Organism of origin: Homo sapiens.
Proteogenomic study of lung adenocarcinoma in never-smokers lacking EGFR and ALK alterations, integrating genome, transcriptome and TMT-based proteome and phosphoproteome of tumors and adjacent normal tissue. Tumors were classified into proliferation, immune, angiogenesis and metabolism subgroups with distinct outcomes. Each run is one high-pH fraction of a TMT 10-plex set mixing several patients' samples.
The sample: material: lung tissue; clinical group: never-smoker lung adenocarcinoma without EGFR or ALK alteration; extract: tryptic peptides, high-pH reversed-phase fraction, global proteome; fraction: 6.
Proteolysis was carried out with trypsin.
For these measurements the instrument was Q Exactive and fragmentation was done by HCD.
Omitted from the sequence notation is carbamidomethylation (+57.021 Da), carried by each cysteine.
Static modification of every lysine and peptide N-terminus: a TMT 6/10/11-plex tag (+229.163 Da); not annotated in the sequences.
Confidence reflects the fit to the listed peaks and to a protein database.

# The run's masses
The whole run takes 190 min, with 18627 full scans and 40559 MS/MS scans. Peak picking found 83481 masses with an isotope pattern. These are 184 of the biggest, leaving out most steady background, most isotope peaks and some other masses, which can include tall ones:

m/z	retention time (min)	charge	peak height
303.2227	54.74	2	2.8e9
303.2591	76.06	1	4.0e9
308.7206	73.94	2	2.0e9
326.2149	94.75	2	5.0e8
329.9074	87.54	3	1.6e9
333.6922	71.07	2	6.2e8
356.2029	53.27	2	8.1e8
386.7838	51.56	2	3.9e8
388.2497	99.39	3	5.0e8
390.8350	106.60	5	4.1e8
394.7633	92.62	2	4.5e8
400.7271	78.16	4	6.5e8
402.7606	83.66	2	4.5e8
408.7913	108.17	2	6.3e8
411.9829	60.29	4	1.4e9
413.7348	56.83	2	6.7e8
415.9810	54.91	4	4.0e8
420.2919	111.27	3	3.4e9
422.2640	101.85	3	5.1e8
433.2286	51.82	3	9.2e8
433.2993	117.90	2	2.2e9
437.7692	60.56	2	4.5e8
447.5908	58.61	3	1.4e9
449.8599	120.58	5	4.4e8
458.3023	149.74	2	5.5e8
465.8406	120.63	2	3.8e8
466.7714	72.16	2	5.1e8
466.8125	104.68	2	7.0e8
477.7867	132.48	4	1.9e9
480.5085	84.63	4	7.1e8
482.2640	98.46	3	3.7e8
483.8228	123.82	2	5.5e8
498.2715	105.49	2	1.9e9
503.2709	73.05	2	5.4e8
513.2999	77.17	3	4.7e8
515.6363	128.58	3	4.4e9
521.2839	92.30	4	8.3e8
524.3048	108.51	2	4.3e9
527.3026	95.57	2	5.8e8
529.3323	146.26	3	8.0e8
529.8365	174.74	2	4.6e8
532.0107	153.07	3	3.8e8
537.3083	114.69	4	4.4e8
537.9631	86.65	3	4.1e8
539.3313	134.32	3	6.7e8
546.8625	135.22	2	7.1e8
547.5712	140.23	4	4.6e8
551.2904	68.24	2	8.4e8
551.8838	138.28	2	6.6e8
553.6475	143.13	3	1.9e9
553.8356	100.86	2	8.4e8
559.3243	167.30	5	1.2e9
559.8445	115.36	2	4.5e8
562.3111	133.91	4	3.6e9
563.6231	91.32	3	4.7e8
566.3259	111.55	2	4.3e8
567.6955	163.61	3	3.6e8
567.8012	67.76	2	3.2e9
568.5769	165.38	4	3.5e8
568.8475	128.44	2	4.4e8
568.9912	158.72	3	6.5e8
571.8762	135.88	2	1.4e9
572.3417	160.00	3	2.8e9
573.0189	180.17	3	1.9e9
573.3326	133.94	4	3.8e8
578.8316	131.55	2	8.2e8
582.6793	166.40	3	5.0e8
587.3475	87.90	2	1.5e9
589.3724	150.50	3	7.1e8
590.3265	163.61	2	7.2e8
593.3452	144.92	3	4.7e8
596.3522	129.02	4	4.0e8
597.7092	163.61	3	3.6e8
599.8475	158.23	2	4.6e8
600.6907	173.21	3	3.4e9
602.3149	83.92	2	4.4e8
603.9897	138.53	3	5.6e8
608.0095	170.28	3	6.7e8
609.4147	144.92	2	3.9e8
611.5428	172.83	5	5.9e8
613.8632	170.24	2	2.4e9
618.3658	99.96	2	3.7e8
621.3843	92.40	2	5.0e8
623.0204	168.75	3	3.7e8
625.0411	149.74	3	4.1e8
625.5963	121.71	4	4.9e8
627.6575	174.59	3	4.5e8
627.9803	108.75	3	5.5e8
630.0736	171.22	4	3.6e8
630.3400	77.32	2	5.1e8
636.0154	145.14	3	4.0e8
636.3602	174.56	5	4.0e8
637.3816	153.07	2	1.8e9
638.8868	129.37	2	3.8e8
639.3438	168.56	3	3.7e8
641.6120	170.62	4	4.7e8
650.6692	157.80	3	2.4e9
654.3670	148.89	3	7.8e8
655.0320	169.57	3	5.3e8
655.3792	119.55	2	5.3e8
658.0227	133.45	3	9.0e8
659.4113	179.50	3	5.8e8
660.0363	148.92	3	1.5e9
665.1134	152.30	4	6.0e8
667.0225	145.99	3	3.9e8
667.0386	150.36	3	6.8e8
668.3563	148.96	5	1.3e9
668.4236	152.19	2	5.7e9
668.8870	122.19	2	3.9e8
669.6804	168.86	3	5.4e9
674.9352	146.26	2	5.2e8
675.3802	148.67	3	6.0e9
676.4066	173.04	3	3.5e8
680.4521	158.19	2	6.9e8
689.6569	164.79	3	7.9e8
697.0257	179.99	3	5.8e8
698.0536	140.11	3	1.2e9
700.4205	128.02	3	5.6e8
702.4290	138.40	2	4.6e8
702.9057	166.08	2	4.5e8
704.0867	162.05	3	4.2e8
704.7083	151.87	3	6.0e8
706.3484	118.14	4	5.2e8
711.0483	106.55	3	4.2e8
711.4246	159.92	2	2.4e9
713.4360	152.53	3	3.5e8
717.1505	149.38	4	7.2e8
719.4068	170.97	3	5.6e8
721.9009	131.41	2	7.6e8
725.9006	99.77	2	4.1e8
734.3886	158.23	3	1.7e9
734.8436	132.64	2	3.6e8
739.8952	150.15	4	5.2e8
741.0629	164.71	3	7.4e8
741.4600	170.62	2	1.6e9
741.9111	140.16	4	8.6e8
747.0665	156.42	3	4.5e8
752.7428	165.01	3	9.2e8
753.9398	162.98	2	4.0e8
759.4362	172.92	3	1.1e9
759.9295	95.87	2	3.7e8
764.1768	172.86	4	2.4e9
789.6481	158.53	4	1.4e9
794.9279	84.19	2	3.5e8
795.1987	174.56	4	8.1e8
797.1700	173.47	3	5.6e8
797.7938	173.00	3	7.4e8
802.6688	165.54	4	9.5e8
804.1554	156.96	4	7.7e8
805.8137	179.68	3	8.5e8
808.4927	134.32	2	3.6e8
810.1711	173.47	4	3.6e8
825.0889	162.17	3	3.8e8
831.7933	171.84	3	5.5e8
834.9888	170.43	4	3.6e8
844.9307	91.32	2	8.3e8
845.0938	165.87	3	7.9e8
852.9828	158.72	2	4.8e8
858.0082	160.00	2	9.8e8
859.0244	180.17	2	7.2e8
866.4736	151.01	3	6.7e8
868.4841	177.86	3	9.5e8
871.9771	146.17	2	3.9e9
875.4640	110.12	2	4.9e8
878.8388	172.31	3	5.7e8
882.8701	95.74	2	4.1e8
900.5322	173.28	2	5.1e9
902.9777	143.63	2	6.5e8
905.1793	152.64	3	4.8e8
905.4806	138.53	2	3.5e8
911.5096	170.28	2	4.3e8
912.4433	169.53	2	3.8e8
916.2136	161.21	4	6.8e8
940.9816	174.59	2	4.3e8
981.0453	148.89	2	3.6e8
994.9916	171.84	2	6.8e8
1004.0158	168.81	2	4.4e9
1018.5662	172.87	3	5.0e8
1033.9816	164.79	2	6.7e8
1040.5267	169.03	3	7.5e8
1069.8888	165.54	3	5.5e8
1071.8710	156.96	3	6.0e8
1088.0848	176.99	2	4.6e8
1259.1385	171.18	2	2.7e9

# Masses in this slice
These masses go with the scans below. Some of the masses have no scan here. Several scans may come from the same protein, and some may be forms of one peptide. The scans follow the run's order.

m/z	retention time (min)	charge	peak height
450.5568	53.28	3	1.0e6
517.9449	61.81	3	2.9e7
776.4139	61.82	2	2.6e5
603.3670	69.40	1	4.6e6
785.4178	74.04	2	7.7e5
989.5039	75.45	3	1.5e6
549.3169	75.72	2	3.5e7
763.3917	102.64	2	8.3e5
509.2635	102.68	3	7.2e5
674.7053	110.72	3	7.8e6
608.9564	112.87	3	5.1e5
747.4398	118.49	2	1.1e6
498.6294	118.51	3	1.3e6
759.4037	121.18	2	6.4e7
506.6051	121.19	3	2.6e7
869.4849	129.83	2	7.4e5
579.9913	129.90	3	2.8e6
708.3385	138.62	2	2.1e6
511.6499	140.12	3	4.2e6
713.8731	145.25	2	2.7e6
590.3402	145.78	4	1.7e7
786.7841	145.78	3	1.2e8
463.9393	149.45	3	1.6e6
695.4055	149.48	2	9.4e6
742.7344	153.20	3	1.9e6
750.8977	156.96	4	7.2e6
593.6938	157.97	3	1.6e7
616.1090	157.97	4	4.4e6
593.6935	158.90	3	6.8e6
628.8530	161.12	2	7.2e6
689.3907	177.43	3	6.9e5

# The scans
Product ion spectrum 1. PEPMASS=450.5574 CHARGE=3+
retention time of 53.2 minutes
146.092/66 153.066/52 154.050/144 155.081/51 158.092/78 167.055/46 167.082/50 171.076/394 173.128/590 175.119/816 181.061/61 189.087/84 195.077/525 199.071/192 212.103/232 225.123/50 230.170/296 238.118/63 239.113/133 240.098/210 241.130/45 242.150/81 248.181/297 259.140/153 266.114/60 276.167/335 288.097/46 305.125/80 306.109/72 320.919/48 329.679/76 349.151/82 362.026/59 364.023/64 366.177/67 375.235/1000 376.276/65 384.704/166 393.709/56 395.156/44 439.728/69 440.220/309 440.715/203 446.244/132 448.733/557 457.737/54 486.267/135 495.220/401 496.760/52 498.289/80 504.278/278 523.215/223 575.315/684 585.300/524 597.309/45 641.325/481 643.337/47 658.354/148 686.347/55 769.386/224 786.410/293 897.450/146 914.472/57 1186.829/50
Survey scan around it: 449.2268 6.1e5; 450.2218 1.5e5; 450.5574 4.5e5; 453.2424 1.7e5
Plausible peptides: no confident match

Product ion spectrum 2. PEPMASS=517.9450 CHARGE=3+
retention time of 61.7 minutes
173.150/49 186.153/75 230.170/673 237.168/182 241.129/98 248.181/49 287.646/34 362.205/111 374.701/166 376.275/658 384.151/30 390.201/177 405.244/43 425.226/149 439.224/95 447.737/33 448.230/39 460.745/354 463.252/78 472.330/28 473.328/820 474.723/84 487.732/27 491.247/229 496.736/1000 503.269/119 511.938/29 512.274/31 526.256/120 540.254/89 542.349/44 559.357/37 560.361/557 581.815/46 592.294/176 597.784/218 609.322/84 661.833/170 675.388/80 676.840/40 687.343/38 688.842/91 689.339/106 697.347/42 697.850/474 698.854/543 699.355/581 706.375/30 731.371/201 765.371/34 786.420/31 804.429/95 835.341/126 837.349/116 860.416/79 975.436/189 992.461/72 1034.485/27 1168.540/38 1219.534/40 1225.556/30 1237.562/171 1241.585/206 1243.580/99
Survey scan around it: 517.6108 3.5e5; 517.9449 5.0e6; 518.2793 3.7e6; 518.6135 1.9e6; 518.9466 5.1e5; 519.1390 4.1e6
Plausible peptides: {"CTTREDSPK": "firm, 99%"}
Identified fragments:
ion	m/z
y_1	376.275
y_2	473.328
y_2²⁺	237.168
y_3	560.361
y_4	675.388
y_5	804.429
y_8²⁺	581.815
b_1	390.201
b_2	491.247
b_3	592.294
b_4²⁺	374.701
b_5²⁺	439.224
b_6	992.461
b_6²⁺	496.736
b_7²⁺	540.254
y_3-H2O	542.349
y_5-H2O	786.420
b_4-NH3	731.371
b_5-NH3	860.416
b_6-NH3	975.436
b_6-H2O²⁺	487.732
a_1	362.205
a_2	463.252
parent-H2O³⁺	511.938
parent-NH3³⁺	512.274
whole tag	230.170

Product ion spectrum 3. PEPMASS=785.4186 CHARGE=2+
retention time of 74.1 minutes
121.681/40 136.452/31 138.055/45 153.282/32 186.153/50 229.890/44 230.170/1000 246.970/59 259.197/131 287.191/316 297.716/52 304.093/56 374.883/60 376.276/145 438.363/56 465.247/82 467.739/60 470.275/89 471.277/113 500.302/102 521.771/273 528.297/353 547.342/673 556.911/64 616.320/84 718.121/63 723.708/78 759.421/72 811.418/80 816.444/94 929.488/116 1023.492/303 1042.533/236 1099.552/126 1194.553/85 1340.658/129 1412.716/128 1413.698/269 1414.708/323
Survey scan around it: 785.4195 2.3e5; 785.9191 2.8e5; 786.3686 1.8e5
Plausible peptides: {"GPSGP[Oxidation]P[Oxidation]GPDGNK": "good, 90%"}
Identified fragments:
ion	m/z
y_1	376.276
y_3	547.342
y_5	759.421
y_6	816.444
y_7	929.488
y_7²⁺	465.247
y_8	1042.533
y_8²⁺	521.771
y_9	1099.552
b_1	287.191
b_3	471.277
b_4	528.297
b_7	811.418
b_9	1023.492
b_11	1194.553
a_1	259.197
a_4	500.302
whole tag	230.170

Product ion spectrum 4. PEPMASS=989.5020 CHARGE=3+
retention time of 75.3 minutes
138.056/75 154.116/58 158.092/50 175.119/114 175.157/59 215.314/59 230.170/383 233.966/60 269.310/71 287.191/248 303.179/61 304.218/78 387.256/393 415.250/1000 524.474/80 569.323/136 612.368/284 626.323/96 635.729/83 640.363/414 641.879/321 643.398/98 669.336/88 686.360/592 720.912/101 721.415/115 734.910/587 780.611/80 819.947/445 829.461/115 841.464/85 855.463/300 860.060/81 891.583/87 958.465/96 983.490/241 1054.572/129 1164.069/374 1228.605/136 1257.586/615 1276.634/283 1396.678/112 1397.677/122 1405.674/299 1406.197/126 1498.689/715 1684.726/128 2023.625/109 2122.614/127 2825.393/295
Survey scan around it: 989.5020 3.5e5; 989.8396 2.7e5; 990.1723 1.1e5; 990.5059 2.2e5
Plausible peptides: unidentified

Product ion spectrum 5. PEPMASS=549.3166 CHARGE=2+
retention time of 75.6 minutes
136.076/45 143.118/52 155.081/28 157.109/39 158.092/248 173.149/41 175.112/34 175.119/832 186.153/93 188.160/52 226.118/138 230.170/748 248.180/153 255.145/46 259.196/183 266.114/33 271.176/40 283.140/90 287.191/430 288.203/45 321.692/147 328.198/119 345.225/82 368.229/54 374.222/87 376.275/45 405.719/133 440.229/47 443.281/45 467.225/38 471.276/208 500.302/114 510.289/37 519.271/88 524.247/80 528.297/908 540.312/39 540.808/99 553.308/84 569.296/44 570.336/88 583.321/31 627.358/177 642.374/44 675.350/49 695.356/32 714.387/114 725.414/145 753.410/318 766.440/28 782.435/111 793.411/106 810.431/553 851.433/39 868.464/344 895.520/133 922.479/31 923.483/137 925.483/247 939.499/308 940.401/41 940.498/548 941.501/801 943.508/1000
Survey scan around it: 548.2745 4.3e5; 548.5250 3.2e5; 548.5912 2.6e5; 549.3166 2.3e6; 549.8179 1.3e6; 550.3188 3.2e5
Plausible peptides: {"GPSGPQGIR": "firm, 99%"}
Identified fragments:
ion	m/z
y_1	175.119
y_2	288.203
y_3	345.225
y_5	570.336
y_6	627.358
y_7	714.387
b_1	287.191
b_3	471.276
b_4	528.297
b_6	753.410
b_7	810.431
y_1-H2O	157.109
y_1-NH3	158.092
y_2-NH3	271.176
y_3-NH3	328.198
y_5-NH3	553.308
b_4-H2O	510.289
b_7-NH3	793.411
a_1	259.196
a_3	443.281
a_4	500.302
a_6	725.414
a_7	782.435
parent-H2O²⁺	540.312
parent-NH3²⁺	540.808
int. GP	155.081
int. PQ	226.118
int. GPQ	283.140
int. PSGPQ	467.225
int. PSGPQG	524.247
whole tag	230.170

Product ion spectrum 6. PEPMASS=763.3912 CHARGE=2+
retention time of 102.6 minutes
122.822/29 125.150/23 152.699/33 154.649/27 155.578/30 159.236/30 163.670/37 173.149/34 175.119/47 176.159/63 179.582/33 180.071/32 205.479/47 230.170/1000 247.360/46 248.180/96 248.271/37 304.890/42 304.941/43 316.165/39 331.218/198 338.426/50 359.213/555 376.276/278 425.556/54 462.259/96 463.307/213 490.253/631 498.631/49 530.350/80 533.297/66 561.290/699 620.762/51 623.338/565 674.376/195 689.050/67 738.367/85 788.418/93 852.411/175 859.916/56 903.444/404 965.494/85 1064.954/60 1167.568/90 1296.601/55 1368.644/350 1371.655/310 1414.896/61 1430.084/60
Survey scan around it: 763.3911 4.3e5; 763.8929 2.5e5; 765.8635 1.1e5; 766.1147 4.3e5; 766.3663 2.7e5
Plausible peptides: {"EMAINDCSK": "firm, 99%"}
Identified fragments:
ion	m/z
y_1	376.276
y_2	463.307
y_3	623.338
y_4	738.367
y_5	852.411
y_6	965.494
y_8	1167.568
b_1	359.213
b_2	490.253
b_3	561.290
b_4	674.376
b_5	788.418
b_6	903.444
a_1	331.218
a_2	462.259
a_3	533.297
whole tag	230.170

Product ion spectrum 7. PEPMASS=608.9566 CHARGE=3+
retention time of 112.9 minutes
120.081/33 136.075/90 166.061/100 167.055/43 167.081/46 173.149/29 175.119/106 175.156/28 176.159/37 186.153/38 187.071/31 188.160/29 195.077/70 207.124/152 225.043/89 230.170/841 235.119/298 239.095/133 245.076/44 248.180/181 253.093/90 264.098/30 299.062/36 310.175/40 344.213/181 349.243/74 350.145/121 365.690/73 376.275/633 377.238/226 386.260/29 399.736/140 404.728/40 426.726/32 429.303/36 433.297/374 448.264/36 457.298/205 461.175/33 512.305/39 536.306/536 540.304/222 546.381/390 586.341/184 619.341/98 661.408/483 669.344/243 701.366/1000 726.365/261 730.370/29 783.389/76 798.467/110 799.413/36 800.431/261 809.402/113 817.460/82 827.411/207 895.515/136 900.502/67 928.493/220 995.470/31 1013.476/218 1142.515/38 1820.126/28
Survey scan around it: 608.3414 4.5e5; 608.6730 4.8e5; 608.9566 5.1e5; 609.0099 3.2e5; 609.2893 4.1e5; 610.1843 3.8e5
Plausible peptides: {"FYEGTADEM[Oxidation]CK": "firm, 99%"}
Identified fragments:
ion	m/z
y_1	376.275
y_2	536.306
b_1	377.238
b_2	540.304
b_3	669.344
b_4	726.365
b_5	827.411
b_7	1013.476
b_8	1142.515
y_3-CH4SO	619.341
b_5-H2O	809.402
b_7-H2O	995.470
a_1	349.243
a_2	512.305
a_5	799.413
imm F	120.081
imm Y	136.075
whole tag	230.170

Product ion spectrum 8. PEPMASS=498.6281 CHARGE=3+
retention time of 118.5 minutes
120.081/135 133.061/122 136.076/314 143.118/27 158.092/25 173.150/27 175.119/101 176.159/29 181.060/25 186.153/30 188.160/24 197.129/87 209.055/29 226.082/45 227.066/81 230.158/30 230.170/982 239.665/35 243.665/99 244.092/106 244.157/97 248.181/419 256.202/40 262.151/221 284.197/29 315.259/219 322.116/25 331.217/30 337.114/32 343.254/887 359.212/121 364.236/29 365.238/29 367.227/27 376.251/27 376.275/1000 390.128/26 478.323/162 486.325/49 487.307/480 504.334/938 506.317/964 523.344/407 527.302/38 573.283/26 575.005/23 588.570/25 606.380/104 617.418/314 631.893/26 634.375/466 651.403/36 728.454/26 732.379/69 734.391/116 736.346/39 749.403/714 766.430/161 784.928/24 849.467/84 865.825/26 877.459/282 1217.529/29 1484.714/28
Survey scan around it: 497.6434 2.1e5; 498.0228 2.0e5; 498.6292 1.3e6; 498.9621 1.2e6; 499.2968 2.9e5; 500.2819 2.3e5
Plausible peptides: {"LYQDQLQK": "firm, 99%"}
Identified fragments:
ion	m/z
y_1	376.275
y_2	504.334
y_3	617.418
b_1	343.254
b_2	506.317
b_3	634.375
b_4	749.403
b_5	877.459
y_2-H2O	486.325
y_2-NH3	487.307
y_2-NH3²⁺	244.157
y_4-NH3	728.454
b_4-NH3	732.379
a_1	315.259
a_2	478.323
a_3	606.380
a_5	849.467
int. QD	244.092
imm Y	136.076
whole tag	230.170

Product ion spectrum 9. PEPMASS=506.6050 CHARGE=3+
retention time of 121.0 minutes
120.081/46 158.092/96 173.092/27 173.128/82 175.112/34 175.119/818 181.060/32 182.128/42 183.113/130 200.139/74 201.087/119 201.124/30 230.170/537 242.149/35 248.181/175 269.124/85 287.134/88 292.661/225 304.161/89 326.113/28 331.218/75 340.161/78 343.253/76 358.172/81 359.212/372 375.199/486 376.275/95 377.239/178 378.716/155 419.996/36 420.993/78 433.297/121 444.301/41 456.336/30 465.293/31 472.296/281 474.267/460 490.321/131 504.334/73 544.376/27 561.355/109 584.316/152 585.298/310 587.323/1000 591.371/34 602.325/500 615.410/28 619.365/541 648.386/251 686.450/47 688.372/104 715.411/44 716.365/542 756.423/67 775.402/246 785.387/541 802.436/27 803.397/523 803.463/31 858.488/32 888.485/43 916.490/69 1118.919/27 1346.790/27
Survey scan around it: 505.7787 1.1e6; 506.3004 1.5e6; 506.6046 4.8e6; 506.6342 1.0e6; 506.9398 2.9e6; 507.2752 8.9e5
Plausible peptides: {"ELDESLQVAER": "firm, 99%"}
Identified fragments:
ion	m/z
y_1	175.119
y_2	304.161
y_3	375.199
y_4	474.267
y_5	602.325
y_6	715.411
y_7	802.436
b_1	359.212
b_2	472.296
b_3	587.323
b_4	716.365
b_5	803.397
b_6	916.490
y_1-NH3	158.092
y_2-NH3	287.134
y_3-NH3	358.172
y_5-H2O	584.316
y_5-NH3	585.298
y_5-H2O²⁺	292.661
b_5-H2O	785.387
a_1	331.218
a_2	444.301
a_4	688.372
a_5	775.402
a_6	888.485
int. AE-CO	173.092
int. SL-CO	173.128
int. SL-H2O	183.113
int. AE	201.087
int. SL	201.124
int. LQ	242.149
whole tag	230.170

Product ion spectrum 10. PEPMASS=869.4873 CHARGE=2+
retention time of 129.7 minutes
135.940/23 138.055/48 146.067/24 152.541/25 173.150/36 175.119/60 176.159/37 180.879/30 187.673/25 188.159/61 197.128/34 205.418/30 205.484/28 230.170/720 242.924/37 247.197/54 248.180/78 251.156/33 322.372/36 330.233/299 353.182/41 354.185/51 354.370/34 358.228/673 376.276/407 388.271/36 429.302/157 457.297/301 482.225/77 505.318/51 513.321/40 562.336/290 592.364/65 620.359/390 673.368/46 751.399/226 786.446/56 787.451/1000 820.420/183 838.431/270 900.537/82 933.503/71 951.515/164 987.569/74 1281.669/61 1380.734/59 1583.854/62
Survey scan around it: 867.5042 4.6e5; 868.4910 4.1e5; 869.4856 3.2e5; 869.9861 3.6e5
Plausible peptides: {"QVYMSLPQGEK": "firm, 99%"}
Identified fragments:
ion	m/z
y_1	376.276
y_2	505.318
y_3	562.336
y_5	787.451
y_6	900.537
y_7	987.569
y_9	1281.669
y_10	1380.734
b_1	358.228
b_2	457.297
b_3	620.359
b_4	751.399
b_5	838.431
b_6	951.515
y_4-NH3	673.368
b_5-H2O	820.420
b_6-H2O	933.503
a_1	330.233
a_2	429.302
a_3	592.364
whole tag	230.170

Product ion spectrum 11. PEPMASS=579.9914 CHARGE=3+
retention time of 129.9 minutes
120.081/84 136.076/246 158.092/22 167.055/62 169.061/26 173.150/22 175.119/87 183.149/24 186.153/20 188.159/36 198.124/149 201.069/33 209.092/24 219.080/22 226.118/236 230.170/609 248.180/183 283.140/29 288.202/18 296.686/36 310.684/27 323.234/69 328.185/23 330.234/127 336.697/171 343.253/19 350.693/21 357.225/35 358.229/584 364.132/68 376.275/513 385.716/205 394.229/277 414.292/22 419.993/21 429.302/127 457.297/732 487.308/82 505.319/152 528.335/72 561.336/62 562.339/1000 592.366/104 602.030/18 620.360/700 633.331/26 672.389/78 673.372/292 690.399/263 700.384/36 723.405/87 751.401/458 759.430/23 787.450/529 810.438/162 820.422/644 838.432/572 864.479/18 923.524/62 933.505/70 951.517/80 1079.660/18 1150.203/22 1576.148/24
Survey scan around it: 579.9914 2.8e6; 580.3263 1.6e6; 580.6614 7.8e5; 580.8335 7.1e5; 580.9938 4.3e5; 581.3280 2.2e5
The same neutral mass as scan 10, at another charge and at about the same time. Shared peaks include that scan's b_3, b_4, b_5, b_6, y_1, y_2, y_3 and y_5.
Plausible peptides: {"QVYMSLPQGEK": "firm, 99%"}
Identified fragments:
ion	m/z
y_1	376.275
y_2	505.319
y_3	562.339
y_4	690.399
y_5	787.450
y_5²⁺	394.229
b_1	358.229
b_2	457.297
b_3	620.360
b_4	751.401
b_5	838.432
b_6	951.517
y_2-H2O	487.308
y_4-H2O	672.389
y_4-NH3	673.372
y_4-H2O²⁺	336.697
y_5-NH3²⁺	385.716
b_5-H2O	820.422
b_6-H2O	933.505
a_1	330.234
a_2	429.302
a_3	592.366
a_4	723.405
a_5	810.438
a_6	923.524
int. PQ-CO	198.124
int. MS-H2O	201.069
int. MS	219.080
int. PQ	226.118
int. PQG	283.140
imm Y	136.076
whole tag	230.170

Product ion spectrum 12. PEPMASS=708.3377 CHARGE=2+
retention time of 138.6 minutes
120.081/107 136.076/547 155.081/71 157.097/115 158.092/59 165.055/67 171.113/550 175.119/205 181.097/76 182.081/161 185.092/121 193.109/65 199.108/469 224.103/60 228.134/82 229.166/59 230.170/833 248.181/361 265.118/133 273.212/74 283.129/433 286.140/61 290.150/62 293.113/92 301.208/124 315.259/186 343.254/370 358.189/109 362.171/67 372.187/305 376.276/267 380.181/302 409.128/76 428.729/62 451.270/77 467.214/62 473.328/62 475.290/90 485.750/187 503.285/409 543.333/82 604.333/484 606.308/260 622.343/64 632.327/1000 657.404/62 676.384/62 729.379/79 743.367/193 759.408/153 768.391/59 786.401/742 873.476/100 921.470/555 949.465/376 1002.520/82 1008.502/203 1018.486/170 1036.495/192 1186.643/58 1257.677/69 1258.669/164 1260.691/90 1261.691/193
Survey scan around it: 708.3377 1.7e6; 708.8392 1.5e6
Plausible peptides: {"ICEPGYSPTY": "firm, 99%"}
Identified fragments:
ion	m/z
y_1	182.081
y_2	283.129
y_3	380.181
y_4	467.214
b_1	343.254
b_2	503.285
b_3	632.327
b_4	729.379
b_5	786.401
b_6	949.465
b_7	1036.495
y_2-H2O	265.118
y_3-H2O	362.171
b_5-H2O	768.391
b_7-H2O	1018.486
a_1	315.259
a_2	475.290
a_3	604.333
a_6	921.470
a_7	1008.502
int. PG	155.081
int. SP-CO	157.097
int. PT-CO	171.113
int. PT-H2O	181.097
int. SP	185.092
int. PT	199.108
int. SPT	286.140
imm Y	136.076
whole tag	230.170

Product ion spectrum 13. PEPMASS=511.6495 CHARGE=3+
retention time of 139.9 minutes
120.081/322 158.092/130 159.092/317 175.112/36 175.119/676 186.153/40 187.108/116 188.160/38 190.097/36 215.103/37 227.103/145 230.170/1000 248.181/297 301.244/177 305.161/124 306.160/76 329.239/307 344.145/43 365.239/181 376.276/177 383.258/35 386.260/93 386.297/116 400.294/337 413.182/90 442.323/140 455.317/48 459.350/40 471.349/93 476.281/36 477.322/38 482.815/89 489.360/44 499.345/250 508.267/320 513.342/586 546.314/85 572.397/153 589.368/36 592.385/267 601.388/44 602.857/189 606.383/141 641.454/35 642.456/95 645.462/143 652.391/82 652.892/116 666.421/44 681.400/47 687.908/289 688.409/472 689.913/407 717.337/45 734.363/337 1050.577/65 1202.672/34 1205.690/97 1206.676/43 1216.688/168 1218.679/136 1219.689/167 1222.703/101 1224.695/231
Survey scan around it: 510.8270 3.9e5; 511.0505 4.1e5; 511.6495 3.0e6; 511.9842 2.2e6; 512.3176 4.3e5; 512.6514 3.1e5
Plausible peptides: {"VLKPEWFR": "firm, 99%"}
Identified fragments:
ion	m/z
y_1	175.119
y_3	508.267
y_5	734.363
y_6²⁺	546.314
y_7²⁺	602.857
b_1	329.239
b_2	442.323
b_3²⁺	400.294
b_5²⁺	513.342
b_6²⁺	606.383
y_1-NH3	158.092
y_2-NH3	305.161
y_5-NH3	717.337
a_1	301.244
int. PEW	413.182
imm F	120.081
imm W	159.092
whole tag	230.170

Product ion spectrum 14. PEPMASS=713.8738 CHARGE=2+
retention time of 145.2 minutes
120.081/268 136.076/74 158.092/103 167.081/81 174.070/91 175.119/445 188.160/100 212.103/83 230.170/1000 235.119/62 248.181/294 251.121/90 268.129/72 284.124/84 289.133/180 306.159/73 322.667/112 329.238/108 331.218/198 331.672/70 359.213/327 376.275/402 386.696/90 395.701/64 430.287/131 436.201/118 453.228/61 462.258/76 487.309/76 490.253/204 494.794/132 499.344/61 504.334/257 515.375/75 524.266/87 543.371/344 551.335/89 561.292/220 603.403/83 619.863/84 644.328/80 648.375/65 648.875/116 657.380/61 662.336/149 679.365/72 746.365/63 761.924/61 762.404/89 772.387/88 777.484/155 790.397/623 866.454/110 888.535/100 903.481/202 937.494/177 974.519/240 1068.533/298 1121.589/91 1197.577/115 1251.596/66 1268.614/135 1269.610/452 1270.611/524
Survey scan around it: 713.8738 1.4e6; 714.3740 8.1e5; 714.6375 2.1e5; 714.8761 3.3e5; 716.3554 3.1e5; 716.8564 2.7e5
Plausible peptides: {"EMATQLAFMR": "firm, 99%"}
Identified fragments:
ion	m/z
y_1	175.119
y_2	306.159
y_3	453.228
y_4	524.266
y_7	866.454
y_8	937.494
y_9	1068.533
b_1	359.213
b_2	490.253
b_3	561.292
b_4	662.336
b_5	790.397
b_6	903.481
b_7	974.519
b_8	1121.589
y_1-NH3	158.092
y_2-NH3	289.133
y_3-NH3	436.201
b_4-H2O	644.328
b_5-H2O	772.387
a_1	331.218
a_2	462.258
a_5	762.404
imm F	120.081
whole tag	230.170

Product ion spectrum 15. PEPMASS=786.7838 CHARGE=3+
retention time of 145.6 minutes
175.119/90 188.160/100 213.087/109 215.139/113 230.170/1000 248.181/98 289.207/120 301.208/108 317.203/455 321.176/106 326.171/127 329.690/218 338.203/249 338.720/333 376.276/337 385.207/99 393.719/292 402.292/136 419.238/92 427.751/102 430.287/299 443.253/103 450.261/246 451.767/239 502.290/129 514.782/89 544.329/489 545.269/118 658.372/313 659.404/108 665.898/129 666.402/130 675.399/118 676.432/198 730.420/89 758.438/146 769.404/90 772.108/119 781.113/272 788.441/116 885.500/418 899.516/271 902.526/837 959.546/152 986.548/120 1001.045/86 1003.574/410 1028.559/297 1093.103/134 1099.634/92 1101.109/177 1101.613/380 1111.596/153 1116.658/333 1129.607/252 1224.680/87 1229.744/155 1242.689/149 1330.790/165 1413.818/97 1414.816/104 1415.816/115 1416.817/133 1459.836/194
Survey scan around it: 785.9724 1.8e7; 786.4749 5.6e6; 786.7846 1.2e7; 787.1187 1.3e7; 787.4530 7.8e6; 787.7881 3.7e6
Plausible peptides: {"SLNNQIETLLTPEGSRK": "firm, 99%"}
Identified fragments:
ion	m/z
y_1	376.276
y_4	676.432
y_4²⁺	338.720
y_6	902.526
y_6²⁺	451.767
y_7	1003.574
y_7²⁺	502.290
y_8	1116.658
y_9	1229.744
y_10	1330.790
y_10²⁺	665.898
y_11	1459.836
y_11²⁺	730.420
b_1	317.203
b_2	430.287
b_3	544.329
b_4	658.372
b_6	899.516
b_7	1028.559
b_8	1129.607
b_9	1242.689
y_4-NH3	659.404
y_5-NH3	788.441
y_6-NH3	885.500
y_6-NH3²⁺	443.253
y_7-NH3	986.548
y_8-NH3	1099.634
b_5-NH3	769.404
b_8-H2O	1111.596
b_9-H2O	1224.680
a_1	289.207
a_2	402.292
a_8	1101.613
parent-NH3³⁺	781.113
int. TL	215.139
whole tag	230.170
y_10²⁺ 13C	666.402

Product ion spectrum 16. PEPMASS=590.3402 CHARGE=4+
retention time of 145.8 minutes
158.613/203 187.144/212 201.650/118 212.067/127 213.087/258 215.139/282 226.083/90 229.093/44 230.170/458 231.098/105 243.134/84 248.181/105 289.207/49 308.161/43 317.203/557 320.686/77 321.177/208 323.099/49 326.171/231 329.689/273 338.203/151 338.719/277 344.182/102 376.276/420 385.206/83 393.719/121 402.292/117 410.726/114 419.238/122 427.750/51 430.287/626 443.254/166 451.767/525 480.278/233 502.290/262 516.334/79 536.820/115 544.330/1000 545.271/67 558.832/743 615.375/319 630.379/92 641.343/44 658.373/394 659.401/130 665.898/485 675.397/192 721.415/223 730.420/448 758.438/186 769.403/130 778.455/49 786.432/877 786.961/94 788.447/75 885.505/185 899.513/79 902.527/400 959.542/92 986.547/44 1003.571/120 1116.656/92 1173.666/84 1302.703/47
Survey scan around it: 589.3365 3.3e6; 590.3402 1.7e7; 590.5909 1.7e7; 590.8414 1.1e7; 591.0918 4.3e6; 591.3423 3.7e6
Same neutral mass as scan 15, in a different charge state and at about the same time. Shared peaks include that scan's y_4²⁺, y_6, y_6²⁺, y_7, y_7²⁺, y_8, y_10²⁺ and y_11²⁺.
Plausible peptides: {"SLNNQIETLLTPEGSRK": "firm, 99%"}
Identified fragments:
ion	m/z
y_1	376.276
y_4²⁺	338.719
y_6	902.527
y_6²⁺	451.767
y_7	1003.571
y_7²⁺	502.290
y_8	1116.656
y_8²⁺	558.832
y_9²⁺	615.375
y_10²⁺	665.898
y_11²⁺	730.420
y_12²⁺	786.961
b_1	317.203
b_2	430.287
b_3	544.330
b_4	658.373
b_5	786.432
b_6	899.513
y_4-NH3	659.401
y_5-NH3	788.447
y_6-NH3	885.505
y_6-NH3²⁺	443.254
y_7-NH3	986.547
y_11-H2O²⁺	721.415
y_12-NH3²⁺	778.455
b_4-NH3	641.343
b_5-NH3	769.403
a_1	289.207
a_2	402.292
a_3	516.334
a_4	630.379
a_5	758.438
int. TL-CO	187.144
int. ET-H2O	213.087
int. TL	215.139
int. NN	229.093
int. ET	231.098
int. IE	243.134
int. IET-H2O	326.171
int. IET	344.182
whole tag	230.170

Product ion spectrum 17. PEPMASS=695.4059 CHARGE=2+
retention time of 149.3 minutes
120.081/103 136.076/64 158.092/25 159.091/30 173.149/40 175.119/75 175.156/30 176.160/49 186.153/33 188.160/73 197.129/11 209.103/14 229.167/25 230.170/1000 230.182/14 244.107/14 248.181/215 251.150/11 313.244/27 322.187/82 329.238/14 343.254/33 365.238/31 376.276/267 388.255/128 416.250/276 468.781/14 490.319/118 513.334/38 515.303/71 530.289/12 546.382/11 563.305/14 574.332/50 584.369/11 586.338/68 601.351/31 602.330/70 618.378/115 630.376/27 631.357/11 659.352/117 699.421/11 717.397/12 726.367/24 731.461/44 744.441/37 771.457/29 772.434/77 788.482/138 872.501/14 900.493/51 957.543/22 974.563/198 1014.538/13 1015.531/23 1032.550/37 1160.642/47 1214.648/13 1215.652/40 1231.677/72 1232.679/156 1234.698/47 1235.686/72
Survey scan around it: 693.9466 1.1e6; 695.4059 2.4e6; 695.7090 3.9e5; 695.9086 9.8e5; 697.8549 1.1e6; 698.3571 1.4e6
Plausible peptides: {"WWGLQNK": "firm, 99%"}
Identified fragments:
ion	m/z
y_1	376.276
y_2	490.319
y_3	618.378
y_4	731.461
y_5	788.482
y_6	974.563
b_1	416.250
b_2	602.330
b_3	659.352
b_4	772.434
b_5	900.493
b_6	1014.538
y_3-NH3	601.351
y_5-NH3	771.457
y_6-NH3	957.543
a_1	388.255
a_2	574.332
a_3	631.357
a_4	744.441
a_5	872.501
imm W	159.091
whole tag	230.170

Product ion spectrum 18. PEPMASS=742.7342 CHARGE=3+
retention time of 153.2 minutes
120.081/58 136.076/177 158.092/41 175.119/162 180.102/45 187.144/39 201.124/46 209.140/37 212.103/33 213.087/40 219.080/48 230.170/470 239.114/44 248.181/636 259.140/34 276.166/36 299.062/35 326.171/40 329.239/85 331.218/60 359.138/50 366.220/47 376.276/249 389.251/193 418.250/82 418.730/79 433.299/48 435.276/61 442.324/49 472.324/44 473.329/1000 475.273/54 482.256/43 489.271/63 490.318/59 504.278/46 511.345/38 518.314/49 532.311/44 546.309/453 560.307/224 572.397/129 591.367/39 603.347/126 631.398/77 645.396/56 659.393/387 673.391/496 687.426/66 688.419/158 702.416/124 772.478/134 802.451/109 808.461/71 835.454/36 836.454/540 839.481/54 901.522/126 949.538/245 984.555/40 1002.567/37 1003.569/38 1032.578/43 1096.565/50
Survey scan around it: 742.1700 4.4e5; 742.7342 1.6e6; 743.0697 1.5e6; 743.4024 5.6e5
Plausible peptides: {"VCALYIM[Oxidation]AGTVDDVPK": "firm, 99%"}
Identified fragments:
ion	m/z
y_1	376.276
y_2	473.329
y_3	572.397
y_4	687.426
y_5	802.451
y_6	901.522
y_7	1002.567
b_1	329.239
b_2	489.271
b_3	560.307
b_4	673.391
b_5	836.454
b_6	949.538
b_7	1096.565
y_7-H2O	984.555
b_7-CH4SO	1032.578
a_3	532.311
a_4	645.396
a_5	808.461
int. TV	201.124
int. M[Oxidation]A	219.080
imm Y	136.076
whole tag	230.170
y_7 13C	1003.569

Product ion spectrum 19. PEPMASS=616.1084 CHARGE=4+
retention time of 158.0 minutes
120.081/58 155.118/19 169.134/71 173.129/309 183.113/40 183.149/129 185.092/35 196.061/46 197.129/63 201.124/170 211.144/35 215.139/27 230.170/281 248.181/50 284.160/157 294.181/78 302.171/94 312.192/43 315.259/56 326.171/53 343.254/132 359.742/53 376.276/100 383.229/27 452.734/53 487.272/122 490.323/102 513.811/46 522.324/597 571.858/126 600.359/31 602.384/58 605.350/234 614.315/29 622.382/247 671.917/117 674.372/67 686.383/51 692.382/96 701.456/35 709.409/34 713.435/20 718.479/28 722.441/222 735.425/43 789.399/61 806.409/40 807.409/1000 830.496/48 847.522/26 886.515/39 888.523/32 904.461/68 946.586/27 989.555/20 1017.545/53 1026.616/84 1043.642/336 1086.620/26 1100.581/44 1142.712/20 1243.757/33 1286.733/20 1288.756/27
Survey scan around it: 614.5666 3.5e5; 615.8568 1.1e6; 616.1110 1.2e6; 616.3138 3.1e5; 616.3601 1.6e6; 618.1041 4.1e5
Plausible peptides: {"LFDSDPITVTVPVEVSRK isolated at M+1": "firm, 99%"}
Identified fragments:
ion	m/z
y_1	376.276
y_4	718.479
y_4²⁺	359.742
y_5	847.522
y_6	946.586
y_7	1043.642
y_7²⁺	522.324
y_8	1142.712
y_8²⁺	571.858
y_9	1243.757
y_9²⁺	622.382
y_10²⁺	671.917
y_11²⁺	722.441
b_1	343.254
b_2	490.323
b_3	605.350
b_4	692.382
b_5	807.409
b_6	904.461
b_7	1017.545
y_3-NH3	602.384
y_4-NH3	701.456
y_5-NH3	830.496
y_7-NH3	1026.616
y_7-NH3²⁺	513.811
y_11-H2O²⁺	713.435
b_4-H2O	674.372
b_5-H2O	789.399
b_8-H2O	1100.581
a_1	315.259
a_7	989.555
int. VP-CO	169.134
int. TV-CO	173.129
int. TV-H2O	183.113
int. PI-CO	183.149
int. VP	197.129
int. TV	201.124
int. PI	211.144
int. IT	215.139
int. TVT-H2O	284.160
int. PIT-H2O	294.181
int. TVT	302.171
int. PIT	312.192
int. DPI	326.171
imm F	120.081
whole tag	230.170

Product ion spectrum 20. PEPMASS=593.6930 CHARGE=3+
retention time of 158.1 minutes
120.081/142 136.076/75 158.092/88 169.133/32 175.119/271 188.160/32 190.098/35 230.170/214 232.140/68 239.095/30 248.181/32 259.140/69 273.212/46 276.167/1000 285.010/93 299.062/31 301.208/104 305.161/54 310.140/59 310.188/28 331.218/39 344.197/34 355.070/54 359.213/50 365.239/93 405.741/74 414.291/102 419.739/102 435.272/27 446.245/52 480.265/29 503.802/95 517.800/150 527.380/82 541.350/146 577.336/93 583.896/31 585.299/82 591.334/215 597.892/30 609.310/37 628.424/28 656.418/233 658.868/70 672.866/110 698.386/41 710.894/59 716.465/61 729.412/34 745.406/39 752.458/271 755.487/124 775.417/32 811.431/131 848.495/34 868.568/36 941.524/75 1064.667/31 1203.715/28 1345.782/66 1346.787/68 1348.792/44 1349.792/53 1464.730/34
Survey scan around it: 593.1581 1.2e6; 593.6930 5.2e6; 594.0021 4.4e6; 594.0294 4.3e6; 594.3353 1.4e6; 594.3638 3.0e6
Plausible peptides: {"ALLEVLGRLPPDTR": "firm, 99%"}
Identified fragments:
ion	m/z
y_1	175.119
y_2	276.167
y_5	585.299
y_6	698.386
b_1	301.208
b_2	414.291
b_3	527.380
b_4	656.418
b_5	755.487
b_6	868.568
b_8²⁺	541.350
b_9²⁺	597.892
b_12²⁺	752.458
y_1-NH3	158.092
y_2-NH3	259.140
b_8-NH3	1064.667
a_1	273.212
a_4	628.424
int. PPD	310.140
whole tag	230.170

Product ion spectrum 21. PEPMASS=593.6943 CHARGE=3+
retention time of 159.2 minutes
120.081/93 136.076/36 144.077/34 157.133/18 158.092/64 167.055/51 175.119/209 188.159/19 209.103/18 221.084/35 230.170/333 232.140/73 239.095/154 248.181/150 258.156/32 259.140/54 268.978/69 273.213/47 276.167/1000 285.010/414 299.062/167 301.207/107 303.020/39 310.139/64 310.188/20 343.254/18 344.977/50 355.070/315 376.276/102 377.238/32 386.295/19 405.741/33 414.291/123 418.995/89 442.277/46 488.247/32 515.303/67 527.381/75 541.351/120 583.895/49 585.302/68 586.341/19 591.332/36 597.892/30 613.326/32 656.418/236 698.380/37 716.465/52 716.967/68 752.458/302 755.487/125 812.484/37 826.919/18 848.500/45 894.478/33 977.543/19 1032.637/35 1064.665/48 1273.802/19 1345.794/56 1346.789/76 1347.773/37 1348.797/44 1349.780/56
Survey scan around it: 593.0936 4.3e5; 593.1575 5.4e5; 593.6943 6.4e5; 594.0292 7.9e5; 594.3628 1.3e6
Same precursor as scan 20. The peaks in common include that scan's b_5, b_8²⁺, b_9²⁺, b_12²⁺, y_1, y_2, y_5 and y_6.
Plausible peptides: {"ALLEVLGRLPPDTR": "firm, 99%"}
Identified fragments:
ion	m/z
y_1	175.119
y_2	276.167
y_4	488.247
y_5	585.302
y_6	698.380
b_1	301.207
b_2	414.291
b_3	527.381
b_4	656.418
b_5	755.487
b_8²⁺	541.351
b_9²⁺	597.892
b_12²⁺	752.458
y_1-NH3	158.092
y_2-H2O	258.156
y_2-NH3	259.140
y_8-NH3	894.478
y_12-H2O	1347.773
b_8-NH3	1064.665
a_1	273.213
a_2	386.295
int. PPD	310.139
whole tag	230.170

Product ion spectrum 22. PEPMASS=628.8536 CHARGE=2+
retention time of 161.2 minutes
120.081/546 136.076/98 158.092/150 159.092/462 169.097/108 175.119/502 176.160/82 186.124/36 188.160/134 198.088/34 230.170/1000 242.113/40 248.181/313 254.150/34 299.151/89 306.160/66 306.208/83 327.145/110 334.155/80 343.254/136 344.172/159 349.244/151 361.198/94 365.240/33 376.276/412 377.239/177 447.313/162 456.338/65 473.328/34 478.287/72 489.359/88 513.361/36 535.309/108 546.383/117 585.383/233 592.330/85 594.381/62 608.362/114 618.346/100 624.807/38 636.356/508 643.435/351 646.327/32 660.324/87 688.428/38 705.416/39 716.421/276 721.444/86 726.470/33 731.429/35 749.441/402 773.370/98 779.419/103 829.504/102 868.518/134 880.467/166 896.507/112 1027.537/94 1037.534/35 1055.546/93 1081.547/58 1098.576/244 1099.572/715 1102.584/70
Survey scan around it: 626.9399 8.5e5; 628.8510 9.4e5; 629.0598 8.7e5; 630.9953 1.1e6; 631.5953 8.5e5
Plausible peptides: {"FTGTLFWR": "firm, 99%"}
Identified fragments:
ion	m/z
y_1	175.119
y_2	361.198
y_6	779.419
y_7	880.467
b_1	377.239
b_2	478.287
b_3	535.309
b_4	636.356
b_5	749.441
b_6	896.507
y_1-NH3	158.092
y_2-NH3	344.172
b_4-H2O	618.346
b_5-H2O	731.429
a_1	349.244
a_4	608.362
a_5	721.444
a_6	868.518
imm F	120.081
imm W	159.092
whole tag	230.170

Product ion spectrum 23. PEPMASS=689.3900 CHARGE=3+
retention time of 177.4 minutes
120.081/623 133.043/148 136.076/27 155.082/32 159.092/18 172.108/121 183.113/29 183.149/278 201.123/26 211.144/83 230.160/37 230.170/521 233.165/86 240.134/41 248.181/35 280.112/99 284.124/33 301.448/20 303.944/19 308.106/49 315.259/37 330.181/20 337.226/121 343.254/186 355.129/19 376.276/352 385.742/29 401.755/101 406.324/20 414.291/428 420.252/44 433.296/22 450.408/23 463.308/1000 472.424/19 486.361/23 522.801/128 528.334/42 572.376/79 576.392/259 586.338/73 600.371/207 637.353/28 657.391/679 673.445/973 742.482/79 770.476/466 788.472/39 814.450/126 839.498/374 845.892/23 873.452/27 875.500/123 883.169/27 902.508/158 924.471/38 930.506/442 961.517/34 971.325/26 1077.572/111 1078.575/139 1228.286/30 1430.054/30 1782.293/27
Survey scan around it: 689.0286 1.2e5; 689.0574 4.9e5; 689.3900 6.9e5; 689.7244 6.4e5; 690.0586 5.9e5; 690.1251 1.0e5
Plausible peptides: {"LAWGLCFLSDPISK isolated at M+1": "firm, 99%"}
Identified fragments:
ion	m/z
y_1	376.276
y_2	463.308
y_3	576.392
y_4	673.445
y_4²⁺	337.226
y_5	788.472
y_6	875.500
b_1	343.254
b_2	414.291
b_3	600.371
b_4	657.391
b_5	770.476
b_6	930.506
b_7	1077.572
a_1	315.259
a_3	572.376
a_5	742.482
a_6	902.508
int. LS-H2O	183.113
int. PI-CO	183.149
int. LS	201.123
int. PI	211.144
int. CF-CO	280.112
int. CF	308.106
imm F	120.081
imm C(cam)	133.043
imm W	159.092
whole tag	230.170
b_7 13C	1078.575

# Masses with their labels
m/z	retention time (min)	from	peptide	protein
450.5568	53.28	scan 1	unlabelled	-
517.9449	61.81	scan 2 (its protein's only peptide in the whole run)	CTTREDSPK	FHL1 (or a close relative) (rests on one peptide)
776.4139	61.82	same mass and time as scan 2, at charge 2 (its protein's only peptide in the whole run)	CTTREDSPK	FHL1 (or a close relative) (rests on one peptide)
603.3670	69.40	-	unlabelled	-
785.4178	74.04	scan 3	GPSGP[Oxidation]P[Oxidation]GPDGNK	COL1A2
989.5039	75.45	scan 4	unlabelled	-
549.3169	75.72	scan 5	GPSGPQGIR	COL1A2
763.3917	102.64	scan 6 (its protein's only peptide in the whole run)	EMAINDCSK	TTC1 (rests on one peptide)
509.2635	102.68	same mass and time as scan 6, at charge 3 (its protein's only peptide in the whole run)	EMAINDCSK	TTC1 (rests on one peptide)
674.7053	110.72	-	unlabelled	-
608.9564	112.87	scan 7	FYEGTADEM[Oxidation]CK	HAGH
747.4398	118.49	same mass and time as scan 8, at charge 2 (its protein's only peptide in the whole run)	LYQDQLQK	TOR1B (rests on one peptide)
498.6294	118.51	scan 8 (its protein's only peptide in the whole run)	LYQDQLQK	TOR1B (rests on one peptide)
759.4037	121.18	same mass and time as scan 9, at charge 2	ELDESLQVAER	CLU
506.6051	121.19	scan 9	ELDESLQVAER	CLU
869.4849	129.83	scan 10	QVYMSLPQGEK	GLUL
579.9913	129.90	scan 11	QVYMSLPQGEK	GLUL
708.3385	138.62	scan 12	ICEPGYSPTY	CTSB
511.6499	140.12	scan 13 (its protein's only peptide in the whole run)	VLKPEWFR	MEPCE (rests on one peptide)
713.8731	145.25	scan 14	EMATQLAFMR	COL1A2
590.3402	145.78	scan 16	SLNNQIETLLTPEGSRK	COL1A2
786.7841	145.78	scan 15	SLNNQIETLLTPEGSRK	COL1A2
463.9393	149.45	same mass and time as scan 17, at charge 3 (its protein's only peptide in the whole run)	WWGLQNK	PITPNA (rests on one peptide)
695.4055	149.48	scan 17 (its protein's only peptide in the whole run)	WWGLQNK	PITPNA (rests on one peptide)
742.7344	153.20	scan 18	VCALYIM[Oxidation]AGTVDDVPK	MLEC
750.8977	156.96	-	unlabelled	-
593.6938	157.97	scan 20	ALLEVLGRLPPDTR	HAGH
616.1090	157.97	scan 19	LFDSDPITVTVPVEVSRK isolated at M+1	CLU
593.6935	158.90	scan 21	ALLEVLGRLPPDTR	HAGH
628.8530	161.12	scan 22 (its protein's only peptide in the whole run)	FTGTLFWR	ATP8B1 (rests on one peptide)
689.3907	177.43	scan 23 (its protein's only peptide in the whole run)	LAWGLCFLSDPISK isolated at M+1	TRABD (rests on one peptide)

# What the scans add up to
- Scans 3, 5, 14, 15 and 16: 4 peptides of Collagen alpha-2(I) chain (COL1A2, P08123). These scans cover residues 610-621, 997-1005, 1141-1157 and 1249-1258 of its 1366 residues.
- Scans 7, 20 and 21: 2 peptides of Hydroxyacylglutathione hydrolase, mitochondrial (HAGH, Q16775). These scans cover residues 192-216 of its 308 residues.
- Scans 9 and 19: 2 peptides of Clusterin (CLU, P10909). These scans cover residues 326-336 and 409-426 of its 449 residues.